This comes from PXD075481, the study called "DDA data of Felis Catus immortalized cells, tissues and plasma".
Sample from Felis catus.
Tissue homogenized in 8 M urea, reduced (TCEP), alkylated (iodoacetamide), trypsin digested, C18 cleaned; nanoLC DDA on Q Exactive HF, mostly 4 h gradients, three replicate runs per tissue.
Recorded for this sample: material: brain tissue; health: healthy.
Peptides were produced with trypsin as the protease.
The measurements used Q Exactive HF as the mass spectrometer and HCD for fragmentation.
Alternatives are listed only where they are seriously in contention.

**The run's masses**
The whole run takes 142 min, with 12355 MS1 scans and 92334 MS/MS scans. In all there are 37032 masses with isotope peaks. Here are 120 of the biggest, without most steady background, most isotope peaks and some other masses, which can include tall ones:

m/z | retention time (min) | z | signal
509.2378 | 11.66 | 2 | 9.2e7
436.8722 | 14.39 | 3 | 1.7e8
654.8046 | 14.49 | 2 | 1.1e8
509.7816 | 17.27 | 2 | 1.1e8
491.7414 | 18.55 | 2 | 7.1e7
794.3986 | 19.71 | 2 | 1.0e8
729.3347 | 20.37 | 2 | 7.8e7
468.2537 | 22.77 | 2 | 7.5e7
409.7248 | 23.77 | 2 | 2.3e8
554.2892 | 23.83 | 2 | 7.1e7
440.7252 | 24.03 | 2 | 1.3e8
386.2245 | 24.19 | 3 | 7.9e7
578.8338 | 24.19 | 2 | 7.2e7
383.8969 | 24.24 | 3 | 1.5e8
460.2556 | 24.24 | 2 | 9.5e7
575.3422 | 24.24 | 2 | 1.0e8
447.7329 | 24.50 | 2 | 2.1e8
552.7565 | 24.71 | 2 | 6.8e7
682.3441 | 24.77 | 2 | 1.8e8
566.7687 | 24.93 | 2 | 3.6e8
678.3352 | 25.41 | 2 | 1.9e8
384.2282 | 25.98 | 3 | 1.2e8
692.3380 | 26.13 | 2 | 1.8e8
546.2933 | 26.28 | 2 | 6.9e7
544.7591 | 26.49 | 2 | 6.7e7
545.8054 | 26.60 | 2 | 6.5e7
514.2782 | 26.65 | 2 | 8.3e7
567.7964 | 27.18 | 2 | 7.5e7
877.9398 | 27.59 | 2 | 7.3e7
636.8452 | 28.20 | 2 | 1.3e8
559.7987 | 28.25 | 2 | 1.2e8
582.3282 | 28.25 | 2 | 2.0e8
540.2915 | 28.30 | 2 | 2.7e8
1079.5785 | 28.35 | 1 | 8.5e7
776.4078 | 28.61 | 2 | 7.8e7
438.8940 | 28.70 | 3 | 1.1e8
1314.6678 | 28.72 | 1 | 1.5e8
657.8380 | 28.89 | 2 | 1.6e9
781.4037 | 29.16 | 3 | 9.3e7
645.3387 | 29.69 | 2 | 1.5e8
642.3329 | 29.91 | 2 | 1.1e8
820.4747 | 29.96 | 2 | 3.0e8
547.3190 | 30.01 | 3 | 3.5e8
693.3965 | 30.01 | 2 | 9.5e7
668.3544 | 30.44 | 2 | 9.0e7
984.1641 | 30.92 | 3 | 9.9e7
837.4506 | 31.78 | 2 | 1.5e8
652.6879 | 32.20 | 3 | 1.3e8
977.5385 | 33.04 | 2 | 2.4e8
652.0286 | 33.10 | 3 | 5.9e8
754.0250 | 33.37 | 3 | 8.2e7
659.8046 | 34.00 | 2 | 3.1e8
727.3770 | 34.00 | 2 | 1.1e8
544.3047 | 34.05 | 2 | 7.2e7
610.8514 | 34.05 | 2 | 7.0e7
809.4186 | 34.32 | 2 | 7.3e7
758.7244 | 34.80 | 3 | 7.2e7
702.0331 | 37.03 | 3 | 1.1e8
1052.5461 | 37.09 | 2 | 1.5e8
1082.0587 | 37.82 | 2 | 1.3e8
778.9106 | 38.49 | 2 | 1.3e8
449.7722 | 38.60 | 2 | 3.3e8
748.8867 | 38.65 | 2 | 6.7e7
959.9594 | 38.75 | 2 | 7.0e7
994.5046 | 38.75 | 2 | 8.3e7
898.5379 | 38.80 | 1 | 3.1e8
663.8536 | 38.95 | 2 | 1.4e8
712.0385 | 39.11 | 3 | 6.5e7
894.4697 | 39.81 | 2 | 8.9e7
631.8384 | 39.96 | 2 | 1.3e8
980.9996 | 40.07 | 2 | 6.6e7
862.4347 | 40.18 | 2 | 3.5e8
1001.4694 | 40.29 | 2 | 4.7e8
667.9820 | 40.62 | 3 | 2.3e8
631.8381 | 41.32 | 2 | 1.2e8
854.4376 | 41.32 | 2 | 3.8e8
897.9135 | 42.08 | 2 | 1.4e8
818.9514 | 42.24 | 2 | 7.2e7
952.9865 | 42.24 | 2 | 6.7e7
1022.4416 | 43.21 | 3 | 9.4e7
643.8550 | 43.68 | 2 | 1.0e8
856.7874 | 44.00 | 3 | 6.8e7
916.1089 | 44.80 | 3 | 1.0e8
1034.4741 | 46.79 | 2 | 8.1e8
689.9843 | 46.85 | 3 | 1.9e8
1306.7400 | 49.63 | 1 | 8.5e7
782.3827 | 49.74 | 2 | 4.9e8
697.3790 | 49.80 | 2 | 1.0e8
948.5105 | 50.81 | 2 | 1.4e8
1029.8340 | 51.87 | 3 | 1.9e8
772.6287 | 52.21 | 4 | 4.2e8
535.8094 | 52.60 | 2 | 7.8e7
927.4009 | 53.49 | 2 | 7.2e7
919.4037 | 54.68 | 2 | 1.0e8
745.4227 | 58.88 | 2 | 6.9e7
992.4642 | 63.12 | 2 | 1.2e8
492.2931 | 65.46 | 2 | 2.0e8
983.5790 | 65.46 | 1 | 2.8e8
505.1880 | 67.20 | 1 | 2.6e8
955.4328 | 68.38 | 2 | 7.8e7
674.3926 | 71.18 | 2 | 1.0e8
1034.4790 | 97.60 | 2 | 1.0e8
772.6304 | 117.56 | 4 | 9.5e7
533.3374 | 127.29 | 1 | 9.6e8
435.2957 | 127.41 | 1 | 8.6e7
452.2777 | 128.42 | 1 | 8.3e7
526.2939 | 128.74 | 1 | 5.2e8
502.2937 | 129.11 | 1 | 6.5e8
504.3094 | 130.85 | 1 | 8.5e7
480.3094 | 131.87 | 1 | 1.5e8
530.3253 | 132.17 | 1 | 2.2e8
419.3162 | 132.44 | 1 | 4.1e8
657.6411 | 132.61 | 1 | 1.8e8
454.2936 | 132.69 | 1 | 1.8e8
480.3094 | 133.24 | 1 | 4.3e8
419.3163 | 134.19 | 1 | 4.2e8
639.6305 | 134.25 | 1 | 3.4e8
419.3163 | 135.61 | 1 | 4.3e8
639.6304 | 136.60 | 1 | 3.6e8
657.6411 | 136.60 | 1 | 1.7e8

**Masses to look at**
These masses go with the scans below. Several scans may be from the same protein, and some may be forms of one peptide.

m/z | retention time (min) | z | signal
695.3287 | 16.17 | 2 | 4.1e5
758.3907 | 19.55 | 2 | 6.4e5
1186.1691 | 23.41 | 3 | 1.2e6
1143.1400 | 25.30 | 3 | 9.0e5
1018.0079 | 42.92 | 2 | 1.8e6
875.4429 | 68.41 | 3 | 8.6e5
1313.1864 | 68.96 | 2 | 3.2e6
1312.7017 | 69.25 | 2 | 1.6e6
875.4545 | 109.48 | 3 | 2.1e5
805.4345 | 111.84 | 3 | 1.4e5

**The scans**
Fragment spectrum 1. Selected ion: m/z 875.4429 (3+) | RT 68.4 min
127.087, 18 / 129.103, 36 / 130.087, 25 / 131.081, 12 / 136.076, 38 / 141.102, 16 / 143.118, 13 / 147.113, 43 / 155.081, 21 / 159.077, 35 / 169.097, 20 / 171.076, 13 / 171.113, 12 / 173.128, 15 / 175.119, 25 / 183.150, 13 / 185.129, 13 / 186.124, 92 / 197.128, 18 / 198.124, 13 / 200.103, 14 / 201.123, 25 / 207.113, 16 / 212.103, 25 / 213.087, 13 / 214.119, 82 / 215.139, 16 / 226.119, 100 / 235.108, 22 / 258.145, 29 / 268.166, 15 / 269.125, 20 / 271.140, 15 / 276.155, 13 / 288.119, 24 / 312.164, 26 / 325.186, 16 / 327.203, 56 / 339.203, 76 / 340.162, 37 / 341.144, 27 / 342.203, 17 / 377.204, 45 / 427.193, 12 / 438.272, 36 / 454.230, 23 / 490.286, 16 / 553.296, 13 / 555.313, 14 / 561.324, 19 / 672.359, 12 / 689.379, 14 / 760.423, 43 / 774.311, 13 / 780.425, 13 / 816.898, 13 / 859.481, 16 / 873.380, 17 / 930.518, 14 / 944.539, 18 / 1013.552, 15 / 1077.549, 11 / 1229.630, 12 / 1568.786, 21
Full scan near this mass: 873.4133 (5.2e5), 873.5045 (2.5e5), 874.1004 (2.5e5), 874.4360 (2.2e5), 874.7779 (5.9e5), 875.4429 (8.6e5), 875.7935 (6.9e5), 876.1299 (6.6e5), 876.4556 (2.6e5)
Candidates, best first:
1. NVLLDPQLVPGGGASEM[Oxidation]AVAQALTEK, probability 90%
Fragment ions:
* 147.11 = y1 +K
* 276.16 = y2 +E
* 377.20 = y3 +T
* 490.29 = y4 +L
* 561.32 = y5 +A
* 689.38 = y6 +Q
* 760.42 = y7 +A
* 859.48 = y8 +V
* 930.52 = y9 +A
* 1077.55 = y10 +M[Oxidation]
* 816.90 = y17 2+
* 214.12 = b2 +NV
* 327.20 = b3 +L
* 555.31 = b5 +LD
* 780.43 = b7 +PQ
* 129.10 = y1-H2O
* 130.09 = y1-NH3
* 258.15 = y2-H2O
* 672.36 = y6-NH3
* 1229.63 = y12-CH4SO
* 1568.79 = y17-CH4SO
* 186.12 = a2
* 212.10 = int. PGG
* 269.13 = int. PGGG
* 271.14 = int. AQA
* 288.12 = int. ASE
* 339.20 = int. PQL
* 340.16 = int. PGGGA
* 341.14 = int. DPQ
* 342.20 = int. LLD
* 427.19 = int. PGGGAS
* 438.27 = int. PQLV
* 454.23 = int. LDPQ

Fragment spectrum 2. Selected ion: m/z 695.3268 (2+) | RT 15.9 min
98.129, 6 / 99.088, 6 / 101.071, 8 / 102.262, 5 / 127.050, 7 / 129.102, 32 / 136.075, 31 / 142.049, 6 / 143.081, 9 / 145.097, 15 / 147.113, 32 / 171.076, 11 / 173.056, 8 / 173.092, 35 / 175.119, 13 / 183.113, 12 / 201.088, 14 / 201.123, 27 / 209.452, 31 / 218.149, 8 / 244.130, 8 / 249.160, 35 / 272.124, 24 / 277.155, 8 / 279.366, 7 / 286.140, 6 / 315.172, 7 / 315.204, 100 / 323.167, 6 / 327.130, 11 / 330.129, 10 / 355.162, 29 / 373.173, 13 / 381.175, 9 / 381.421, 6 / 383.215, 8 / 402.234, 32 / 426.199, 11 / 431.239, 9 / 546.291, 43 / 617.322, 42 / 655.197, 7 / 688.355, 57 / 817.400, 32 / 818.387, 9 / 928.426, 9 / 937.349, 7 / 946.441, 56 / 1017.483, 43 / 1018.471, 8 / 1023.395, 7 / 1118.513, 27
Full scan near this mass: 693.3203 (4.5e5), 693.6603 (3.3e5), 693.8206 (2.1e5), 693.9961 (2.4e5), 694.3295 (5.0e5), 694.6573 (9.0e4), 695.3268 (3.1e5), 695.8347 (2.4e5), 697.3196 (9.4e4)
Candidates, best first:
1. GDVTAEEAAGSSPAK, probability 99%
Fragment ions:
* 147.11 = y1 +K
* 218.15 = y2 +A
* 315.20 = y3 +P
* 402.23 = y4 +S
* 546.29 = y6 +GS
* 617.32 = y7 +A
* 688.36 = y8 +A
* 817.40 = y9 +E
* 946.44 = y10 +E
* 1017.48 = y11 +A
* 1118.51 = y12 +T
* 173.06 = b2 +GD
* 272.12 = b3 +V
* 373.17 = b4 +T
* 129.10 = y1-H2O
* 201.12 = y2-NH3
* 928.43 = y10-H2O
* 355.16 = b4-H2O
* 426.20 = b5-H2O
* 244.13 = a3
* 143.08 = int. AA
* 145.10 = int. TA-CO
* 173.09 = int. TA
* 201.09 = int. AE
* 330.13 = int. AEE

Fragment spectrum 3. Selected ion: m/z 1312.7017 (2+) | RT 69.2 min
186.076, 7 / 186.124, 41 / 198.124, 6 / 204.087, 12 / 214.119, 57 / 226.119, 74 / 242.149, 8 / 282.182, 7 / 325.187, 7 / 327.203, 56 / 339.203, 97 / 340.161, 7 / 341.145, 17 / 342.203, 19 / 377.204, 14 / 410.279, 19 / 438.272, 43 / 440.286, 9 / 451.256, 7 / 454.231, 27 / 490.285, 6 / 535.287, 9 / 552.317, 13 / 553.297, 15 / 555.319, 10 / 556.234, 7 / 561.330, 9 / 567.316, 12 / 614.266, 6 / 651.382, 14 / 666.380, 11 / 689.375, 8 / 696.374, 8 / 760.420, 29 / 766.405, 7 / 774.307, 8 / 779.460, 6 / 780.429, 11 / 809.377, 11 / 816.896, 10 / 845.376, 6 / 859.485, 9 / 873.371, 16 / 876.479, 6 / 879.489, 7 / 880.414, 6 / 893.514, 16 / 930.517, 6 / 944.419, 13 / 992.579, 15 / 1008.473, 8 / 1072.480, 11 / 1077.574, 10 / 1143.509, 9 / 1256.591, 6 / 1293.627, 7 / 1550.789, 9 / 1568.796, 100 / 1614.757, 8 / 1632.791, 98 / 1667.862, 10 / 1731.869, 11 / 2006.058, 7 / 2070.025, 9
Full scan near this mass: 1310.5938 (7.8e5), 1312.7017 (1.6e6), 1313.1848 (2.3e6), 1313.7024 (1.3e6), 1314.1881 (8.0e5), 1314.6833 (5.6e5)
The same neutral mass as scan 1, at another charge. Recurring here: that scan's y3, y4, y5, y6, y7, y8, y9 and y17 2+.
Candidates, best first:
1. NVLLDPQLVPGGGASEM[Oxidation]AVAQALTEK, probability 99%
Fragment ions:
* 377.20 = y3 +TEK
* 490.29 = y4 +L
* 561.33 = y5 +A
* 689.38 = y6 +Q
* 760.42 = y7 +A
* 859.49 = y8 +V
* 930.52 = y9 +A
* 1077.57 = y10 +M[Oxidation]
* 1293.63 = y12 +SE
* 1632.79 = y17
* 816.90 = y17 2+
* 1731.87 = y18 +V
* 2070.03 = y21 +PQL
* 214.12 = b2 +NV
* 327.20 = b3 +L
* 440.29 = b4 +L
* 555.32 = b5 +D
* 780.43 = b7 +PQ
* 893.51 = b8 +L
* 992.58 = b9 +V
* 1568.80 = y17-CH4SO
* 1614.76 = y17-H2O
* 1667.86 = y18-CH4SO
* 2006.06 = y21-CH4SO
* 876.48 = b8-NH3
* 186.12 = a2
* 242.15 = int. AVA
* 339.20 = int. PQL
* 340.16 = int. PGGGA
* 341.15 = int. DPQ
* 342.20 = int. LLD
* 438.27 = int. PQLV
* 454.23 = int. LDPQ

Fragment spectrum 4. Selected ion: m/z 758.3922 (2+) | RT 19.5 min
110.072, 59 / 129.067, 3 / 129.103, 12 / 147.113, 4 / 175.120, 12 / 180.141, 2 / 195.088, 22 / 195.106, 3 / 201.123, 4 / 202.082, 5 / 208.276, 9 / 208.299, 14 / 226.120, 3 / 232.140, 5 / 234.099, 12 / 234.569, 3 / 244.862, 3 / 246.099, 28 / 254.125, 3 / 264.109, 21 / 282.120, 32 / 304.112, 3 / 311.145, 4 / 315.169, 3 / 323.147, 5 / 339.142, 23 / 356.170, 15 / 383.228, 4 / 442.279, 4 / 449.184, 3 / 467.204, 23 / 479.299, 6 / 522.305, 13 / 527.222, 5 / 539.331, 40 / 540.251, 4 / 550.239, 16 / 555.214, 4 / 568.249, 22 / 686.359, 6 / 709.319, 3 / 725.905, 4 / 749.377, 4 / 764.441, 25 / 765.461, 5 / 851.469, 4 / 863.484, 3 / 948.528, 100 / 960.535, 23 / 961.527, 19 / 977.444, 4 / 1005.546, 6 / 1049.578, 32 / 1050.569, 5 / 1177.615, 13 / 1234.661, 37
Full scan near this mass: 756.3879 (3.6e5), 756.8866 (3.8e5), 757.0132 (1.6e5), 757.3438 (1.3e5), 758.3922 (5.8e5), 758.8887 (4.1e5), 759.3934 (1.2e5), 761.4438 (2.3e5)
Candidates, best first:
1. GSHGQTPSPGAPPLGR, probability 99%
Fragment ions:
* 175.12 = y1 +R
* 232.14 = y2 +G
* 442.28 = y4 +PL
* 539.33 = y5 +P
* 764.44 = y8 +PGA
* 851.47 = y9 +S
* 948.53 = y10 +P
* 1049.58 = y11 +T
* 1234.66 = y13 +GQ
* 686.36 = y14 2+ +H
* 282.12 = b3 +GSH
* 339.14 = b4 +G
* 467.20 = b5 +Q
* 568.25 = b6 +T
* 977.44 = b11
* 522.31 = y5-NH3
* 264.11 = b3-H2O
* 449.18 = b5-H2O
* 550.24 = b6-H2O
* 254.13 = a3
* 311.15 = a4
* 540.25 = a6
* 749.38 = p-H2O 2+
* 129.07 = int. GA
* 195.09 = int. HG
* 226.12 = int. PGA
* 323.15 = int. HGQ
* 110.07 = imm H

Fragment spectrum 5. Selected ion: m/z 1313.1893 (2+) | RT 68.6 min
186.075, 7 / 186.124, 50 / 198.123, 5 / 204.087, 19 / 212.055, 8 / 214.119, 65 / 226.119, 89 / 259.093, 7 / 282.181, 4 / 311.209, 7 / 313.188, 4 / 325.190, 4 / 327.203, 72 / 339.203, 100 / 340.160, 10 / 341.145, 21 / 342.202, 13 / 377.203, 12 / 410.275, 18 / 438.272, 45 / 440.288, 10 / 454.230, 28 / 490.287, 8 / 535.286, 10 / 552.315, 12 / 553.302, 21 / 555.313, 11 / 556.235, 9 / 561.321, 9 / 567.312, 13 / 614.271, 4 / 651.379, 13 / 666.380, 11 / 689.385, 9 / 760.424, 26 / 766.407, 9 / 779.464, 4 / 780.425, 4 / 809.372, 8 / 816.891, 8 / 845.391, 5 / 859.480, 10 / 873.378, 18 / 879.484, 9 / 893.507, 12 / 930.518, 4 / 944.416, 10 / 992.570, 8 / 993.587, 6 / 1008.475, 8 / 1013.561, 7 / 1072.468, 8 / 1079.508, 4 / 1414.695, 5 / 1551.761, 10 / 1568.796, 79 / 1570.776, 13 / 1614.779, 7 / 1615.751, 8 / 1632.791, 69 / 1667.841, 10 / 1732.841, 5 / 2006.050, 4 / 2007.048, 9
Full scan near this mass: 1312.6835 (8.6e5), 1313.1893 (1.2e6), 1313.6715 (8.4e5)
Candidates, best first:
1. NVLLDPQLVP[Oxidation]GGGASEMAVAQALTEK selected as M+1, probability 55%
2. NVLLDPQLVPGGGASEM[Oxidation]AVAQALTEK selected as M+1, probability 45%
Positional isomers that this scan does not fully resolve.
Fragment ions (first sequence):
* 377.20 = y3 +TEK
* 490.29 = y4 +L
* 561.32 = y5 +A
* 689.39 = y6 +Q
* 760.42 = y7 +A
* 859.48 = y8 +V
* 930.52 = y9 +A
* 1632.79 = y17
* 816.89 = y17 2+
* 214.12 = b2 +NV
* 327.20 = b3 +L
* 440.29 = b4 +L
* 555.31 = b5 +D
* 780.43 = b7 +PQ
* 893.51 = b8 +L
* 992.57 = b9 +V
* 1614.78 = y17-H2O
* 1615.75 = y17-NH3
* 186.12 = a2
* 313.19 = int. QAL
* 339.20 = int. PQL
* 341.15 = int. DPQ
* 342.20 = int. LLD
* 438.27 = int. PQLV
* 454.23 = int. LDPQ

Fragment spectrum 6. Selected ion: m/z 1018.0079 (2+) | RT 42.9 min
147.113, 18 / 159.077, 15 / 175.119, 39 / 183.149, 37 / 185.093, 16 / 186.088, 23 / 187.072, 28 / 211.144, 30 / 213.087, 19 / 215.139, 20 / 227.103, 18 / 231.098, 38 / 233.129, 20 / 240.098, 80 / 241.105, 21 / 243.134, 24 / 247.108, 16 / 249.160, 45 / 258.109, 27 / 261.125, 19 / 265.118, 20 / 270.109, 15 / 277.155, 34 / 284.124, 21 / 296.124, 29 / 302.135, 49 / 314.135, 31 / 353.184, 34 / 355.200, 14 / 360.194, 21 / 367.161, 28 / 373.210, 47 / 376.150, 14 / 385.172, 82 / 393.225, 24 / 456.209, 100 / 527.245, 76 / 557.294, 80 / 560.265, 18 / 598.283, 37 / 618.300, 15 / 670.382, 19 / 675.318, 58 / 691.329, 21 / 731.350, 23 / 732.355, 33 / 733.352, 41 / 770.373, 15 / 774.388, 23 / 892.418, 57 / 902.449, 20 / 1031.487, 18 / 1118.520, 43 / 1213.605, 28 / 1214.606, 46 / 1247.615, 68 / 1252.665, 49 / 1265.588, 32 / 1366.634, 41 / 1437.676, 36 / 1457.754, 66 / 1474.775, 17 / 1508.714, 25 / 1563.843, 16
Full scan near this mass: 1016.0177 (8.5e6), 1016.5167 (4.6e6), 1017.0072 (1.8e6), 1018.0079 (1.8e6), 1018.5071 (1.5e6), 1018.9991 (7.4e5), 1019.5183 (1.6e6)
Candidates, best first:
1. LYTEAPLPSETYLPSPEK, probability 90%
Fragment ions:
* 147.11 = y1 +K
* 373.21 = y3 +PE
* 557.29 = y5 +PS
* 670.38 = y6 +L
* 1247.62 = y11
* 1457.75 = y13 +PL
* 277.16 = b2 +LY
* 355.20 = y3-H2O
* 360.19 = b3-H2O
* 249.16 = a2
* 284.12 = int. TEA-H2O
* 296.12 = int. PSE-H2O
* 302.14 = int. TEA
* 314.14 = int. PSE
* 691.33 = int. PSETYL

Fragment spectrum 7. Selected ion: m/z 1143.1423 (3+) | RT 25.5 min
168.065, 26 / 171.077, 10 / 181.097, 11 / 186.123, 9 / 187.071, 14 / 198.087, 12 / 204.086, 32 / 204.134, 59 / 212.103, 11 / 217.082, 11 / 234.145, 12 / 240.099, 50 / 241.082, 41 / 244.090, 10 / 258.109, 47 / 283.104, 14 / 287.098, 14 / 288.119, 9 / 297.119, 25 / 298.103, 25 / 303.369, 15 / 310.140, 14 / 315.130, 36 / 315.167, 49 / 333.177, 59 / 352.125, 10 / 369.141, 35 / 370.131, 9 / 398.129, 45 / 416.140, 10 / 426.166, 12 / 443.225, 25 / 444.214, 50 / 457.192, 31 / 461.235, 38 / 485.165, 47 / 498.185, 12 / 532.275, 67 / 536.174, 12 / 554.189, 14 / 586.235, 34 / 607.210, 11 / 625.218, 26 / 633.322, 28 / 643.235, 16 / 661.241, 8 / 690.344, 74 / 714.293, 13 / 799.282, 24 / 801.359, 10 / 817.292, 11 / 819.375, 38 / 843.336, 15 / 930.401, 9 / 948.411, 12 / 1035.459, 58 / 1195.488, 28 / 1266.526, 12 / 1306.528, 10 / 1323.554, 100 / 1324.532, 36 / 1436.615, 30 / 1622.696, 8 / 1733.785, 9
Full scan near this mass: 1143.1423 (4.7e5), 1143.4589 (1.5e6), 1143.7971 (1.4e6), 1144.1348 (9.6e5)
Candidates, best first:
1. EGGGDSSASSPTEEEQEQGEIGAC[Carbamidomethyl]SEEGTAQEGK, probability 99%
Fragment ions:
* 204.13 = y2 +GK
* 333.18 = y3 +E
* 461.24 = y4 +Q
* 532.28 = y5 +A
* 633.32 = y6 +T
* 690.34 = y7 +G
* 819.38 = y8 +E
* 1035.46 = y10 +SE
* 1195.49 = y11 +C[Carbamidomethyl]
* 1266.53 = y12 +A
* 1323.55 = y13 +G
* 1622.70 = y16 +GEI
* 187.07 = b2 +EG
* 244.09 = b3 +G
* 416.14 = b5 +GD
* 661.24 = b8 +SSA
* 186.12 = y2-H2O
* 315.17 = y3-H2O
* 443.23 = y4-H2O
* 444.21 = y4-NH3
* 1306.53 = y13-NH3
* 283.10 = b4-H2O
* 398.13 = b5-H2O
* 485.17 = b6-H2O
* 643.24 = b8-H2O
* 817.29 = b10-H2O
* 217.08 = int. SE
* 240.10 = int. EQ-H2O
* 258.11 = int. EQ
* 287.10 = int. GGGD
* 288.12 = int. EGT
* 297.12 = int. EQG-H2O
* 315.13 = int. EQG
* 457.19 = int. PTEE
* 586.24 = int. PTEEE
* 714.29 = int. PTEEEQ

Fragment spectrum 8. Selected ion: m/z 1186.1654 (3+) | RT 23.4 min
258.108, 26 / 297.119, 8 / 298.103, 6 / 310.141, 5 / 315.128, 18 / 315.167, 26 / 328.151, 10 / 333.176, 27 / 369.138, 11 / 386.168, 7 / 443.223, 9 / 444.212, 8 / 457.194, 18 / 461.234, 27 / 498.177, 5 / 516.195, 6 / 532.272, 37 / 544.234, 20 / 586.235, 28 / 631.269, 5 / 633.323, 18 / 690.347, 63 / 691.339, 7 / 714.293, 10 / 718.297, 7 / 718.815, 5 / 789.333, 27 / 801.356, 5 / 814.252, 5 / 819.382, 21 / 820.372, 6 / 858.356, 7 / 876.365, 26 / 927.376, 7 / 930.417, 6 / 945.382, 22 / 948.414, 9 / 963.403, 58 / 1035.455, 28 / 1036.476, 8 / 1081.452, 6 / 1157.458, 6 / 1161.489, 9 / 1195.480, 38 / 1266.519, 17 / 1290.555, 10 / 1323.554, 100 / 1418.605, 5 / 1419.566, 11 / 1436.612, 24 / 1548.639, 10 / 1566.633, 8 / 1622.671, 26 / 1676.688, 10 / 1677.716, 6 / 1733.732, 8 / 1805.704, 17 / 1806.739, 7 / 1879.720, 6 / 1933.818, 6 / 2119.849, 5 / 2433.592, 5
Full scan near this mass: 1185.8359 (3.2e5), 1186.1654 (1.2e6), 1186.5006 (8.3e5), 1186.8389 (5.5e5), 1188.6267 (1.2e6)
Candidates, best first:
1. KEGGGDSSASSPTEEEQEQGEIGAC[Carbamidomethyl]SEEGTAQEGK selected as M+1, probability 98%
Fragment ions:
* 333.18 = y3 +EGK
* 461.23 = y4 +Q
* 532.27 = y5 +A
* 633.32 = y6 +T
* 690.35 = y7 +G
* 819.38 = y8 +E
* 948.41 = y9 +E
* 1035.46 = y10 +S
* 1195.48 = y11 +C[Carbamidomethyl]
* 1266.52 = y12 +A
* 1323.55 = y13 +G
* 1436.61 = y14 +I
* 718.82 = y14 2+
* 1622.67 = y16 +GE
* 315.17 = b3 +KEG
* 544.23 = b6 +GGD
* 631.27 = b7 +S
* 718.30 = b8 +S
* 789.33 = b9 +A
* 876.37 = b10 +S
* 963.40 = b11 +S
* 1161.49 = b13 +PT
* 1290.56 = b14 +E
* 1419.57 = b15 +E
* 1548.64 = b16 +E
* 1676.69 = b17 +Q
* 1805.70 = b18 +E
* 1933.82 = b19 +Q
* 2119.85 = b21 +GE
* 443.22 = y4-H2O
* 444.21 = y4-NH3
* 930.42 = y9-H2O
* 1418.61 = y14-H2O
* 1733.73 = y17-NH3
* 386.17 = b9-H2O 2+
* 858.36 = b10-H2O
* 945.38 = b11-H2O
* 258.11 = int. EQ
* 297.12 = int. EQG-H2O
* 310.14 = int. PTE-H2O
* 315.13 = int. EQG
* 328.15 = int. PTE
* 457.19 = int. PTEE
* 516.20 = int. EEEQ
* 586.24 = int. PTEEE
* 714.29 = int. PTEEEQ

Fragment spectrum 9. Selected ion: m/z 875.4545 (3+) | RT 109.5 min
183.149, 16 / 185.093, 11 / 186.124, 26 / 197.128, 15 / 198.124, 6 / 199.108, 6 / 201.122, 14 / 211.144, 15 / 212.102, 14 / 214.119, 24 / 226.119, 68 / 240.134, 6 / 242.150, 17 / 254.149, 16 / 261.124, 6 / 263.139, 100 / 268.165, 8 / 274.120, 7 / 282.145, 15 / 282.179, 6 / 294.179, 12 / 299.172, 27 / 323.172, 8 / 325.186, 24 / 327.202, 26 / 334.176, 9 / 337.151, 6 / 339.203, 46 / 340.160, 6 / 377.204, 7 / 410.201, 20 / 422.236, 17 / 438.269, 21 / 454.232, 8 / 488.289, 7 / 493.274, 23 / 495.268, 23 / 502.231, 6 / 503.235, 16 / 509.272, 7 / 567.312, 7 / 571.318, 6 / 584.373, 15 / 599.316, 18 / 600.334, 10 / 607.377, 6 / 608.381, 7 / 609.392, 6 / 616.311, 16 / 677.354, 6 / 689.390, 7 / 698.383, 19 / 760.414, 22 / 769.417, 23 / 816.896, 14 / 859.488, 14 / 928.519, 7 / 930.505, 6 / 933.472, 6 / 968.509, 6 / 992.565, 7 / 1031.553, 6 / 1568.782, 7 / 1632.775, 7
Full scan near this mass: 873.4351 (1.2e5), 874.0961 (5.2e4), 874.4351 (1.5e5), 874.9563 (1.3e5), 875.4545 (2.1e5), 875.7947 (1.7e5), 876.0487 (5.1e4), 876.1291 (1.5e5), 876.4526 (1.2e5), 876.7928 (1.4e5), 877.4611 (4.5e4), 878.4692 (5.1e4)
Same precursor as scan 1, but 41 min later. The peaks in common include scan 1's b2, b3, y3, y6, y7, y8 and y17 2+.
Candidates, best first:
1. NVLLDPQLVPGGGASEM[Oxidation]AVAQALTEK, probability 90%
Fragment ions:
* 377.20 = y3 +TEK
* 689.39 = y6 +QAL
* 760.41 = y7 +A
* 859.49 = y8 +V
* 1632.78 = y17
* 816.90 = y17 2+
* 214.12 = b2 +NV
* 327.20 = b3 +L
* 992.57 = b9
* 1568.78 = y17-CH4SO
* 186.12 = a2

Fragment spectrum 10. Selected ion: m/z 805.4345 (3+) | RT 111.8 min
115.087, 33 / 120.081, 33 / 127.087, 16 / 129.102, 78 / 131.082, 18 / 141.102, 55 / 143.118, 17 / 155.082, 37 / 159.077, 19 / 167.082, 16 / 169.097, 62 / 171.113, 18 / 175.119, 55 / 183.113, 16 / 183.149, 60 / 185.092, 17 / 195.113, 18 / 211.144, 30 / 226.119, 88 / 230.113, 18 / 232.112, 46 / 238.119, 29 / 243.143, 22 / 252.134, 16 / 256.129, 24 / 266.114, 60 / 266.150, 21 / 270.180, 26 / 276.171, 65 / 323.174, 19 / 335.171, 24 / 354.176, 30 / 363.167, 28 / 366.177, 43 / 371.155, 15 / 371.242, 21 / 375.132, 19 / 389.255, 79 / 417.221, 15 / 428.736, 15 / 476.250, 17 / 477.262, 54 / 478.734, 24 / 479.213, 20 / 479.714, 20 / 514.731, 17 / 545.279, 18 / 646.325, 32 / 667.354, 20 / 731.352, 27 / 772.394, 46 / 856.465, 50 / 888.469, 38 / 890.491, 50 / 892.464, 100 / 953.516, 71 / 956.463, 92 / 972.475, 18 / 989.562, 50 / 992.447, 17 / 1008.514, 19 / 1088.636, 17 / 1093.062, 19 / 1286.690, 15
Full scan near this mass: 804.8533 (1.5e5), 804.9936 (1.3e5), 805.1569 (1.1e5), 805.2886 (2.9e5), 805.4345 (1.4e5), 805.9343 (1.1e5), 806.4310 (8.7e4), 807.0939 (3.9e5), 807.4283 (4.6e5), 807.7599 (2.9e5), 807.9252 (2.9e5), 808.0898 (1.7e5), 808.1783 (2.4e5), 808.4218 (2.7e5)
Candidates, best first:
1. LPSPTSAPQQPASQAPPLTQGQGR, probability 90%
Fragment ions:
* 175.12 = y1 +R
* 417.22 = y4 +GQG
* 545.28 = y5 +Q
* 646.33 = y6 +T
* 856.47 = y8 +PL
* 428.74 = y8 2+
* 953.52 = y9 +P
* 477.26 = y9 2+
* 211.14 = b2 +LP
* 183.15 = a2
* 270.18 = a3
Probably mixed in: C[Carbamidomethyl]VDM[Oxidation]VVSELTATIR, 2+, precursor 805.41. Ions: b3 375.13, y8 890.49, y9 989.56, y10 1088.64

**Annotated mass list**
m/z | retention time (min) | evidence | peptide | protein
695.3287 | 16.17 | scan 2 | GDVTAEEAAGSSPAK | MARCKSL1
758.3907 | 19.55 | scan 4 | GSHGQTPSPGAPPLGR | SYN1
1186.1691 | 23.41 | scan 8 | KEGGGDSSASSPTEEEQEQGEIGAC[Carbamidomethyl]SEEGTAQEGK selected as M+1 | MARCKSL1
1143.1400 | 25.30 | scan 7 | EGGGDSSASSPTEEEQEQGEIGAC[Carbamidomethyl]SEEGTAQEGK | MARCKSL1
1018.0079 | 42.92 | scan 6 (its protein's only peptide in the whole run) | LYTEAPLPSETYLPSPEK | PLCL1 (rests on one peptide)
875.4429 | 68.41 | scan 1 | NVLLDPQLVPGGGASEM[Oxidation]AVAQALTEK | CCT3
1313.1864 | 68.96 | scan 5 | NVLLDPQLVP[Oxidation]GGGASEMAVAQALTEK selected as M+1 (site uncertain) | CCT3
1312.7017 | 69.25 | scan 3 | NVLLDPQLVPGGGASEM[Oxidation]AVAQALTEK | CCT3
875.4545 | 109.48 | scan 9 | NVLLDPQLVPGGGASEM[Oxidation]AVAQALTEK | CCT3
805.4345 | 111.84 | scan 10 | LPSPTSAPQQPASQAPPLTQGQGR | SYN1

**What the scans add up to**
- Scans 2, 7 and 8: 3 peptides of MARCKS-related protein (MARCKSL1, A0ABI8AMI0). These scans cover residues 101-115 and 200-234 of its 288 residues.
- Scans 4 and 10: 2 peptides of Synapsin-1 (SYN1, A0ABI7VZJ9). These scans cover residues 431-446 and 508-531 of its 706 residues.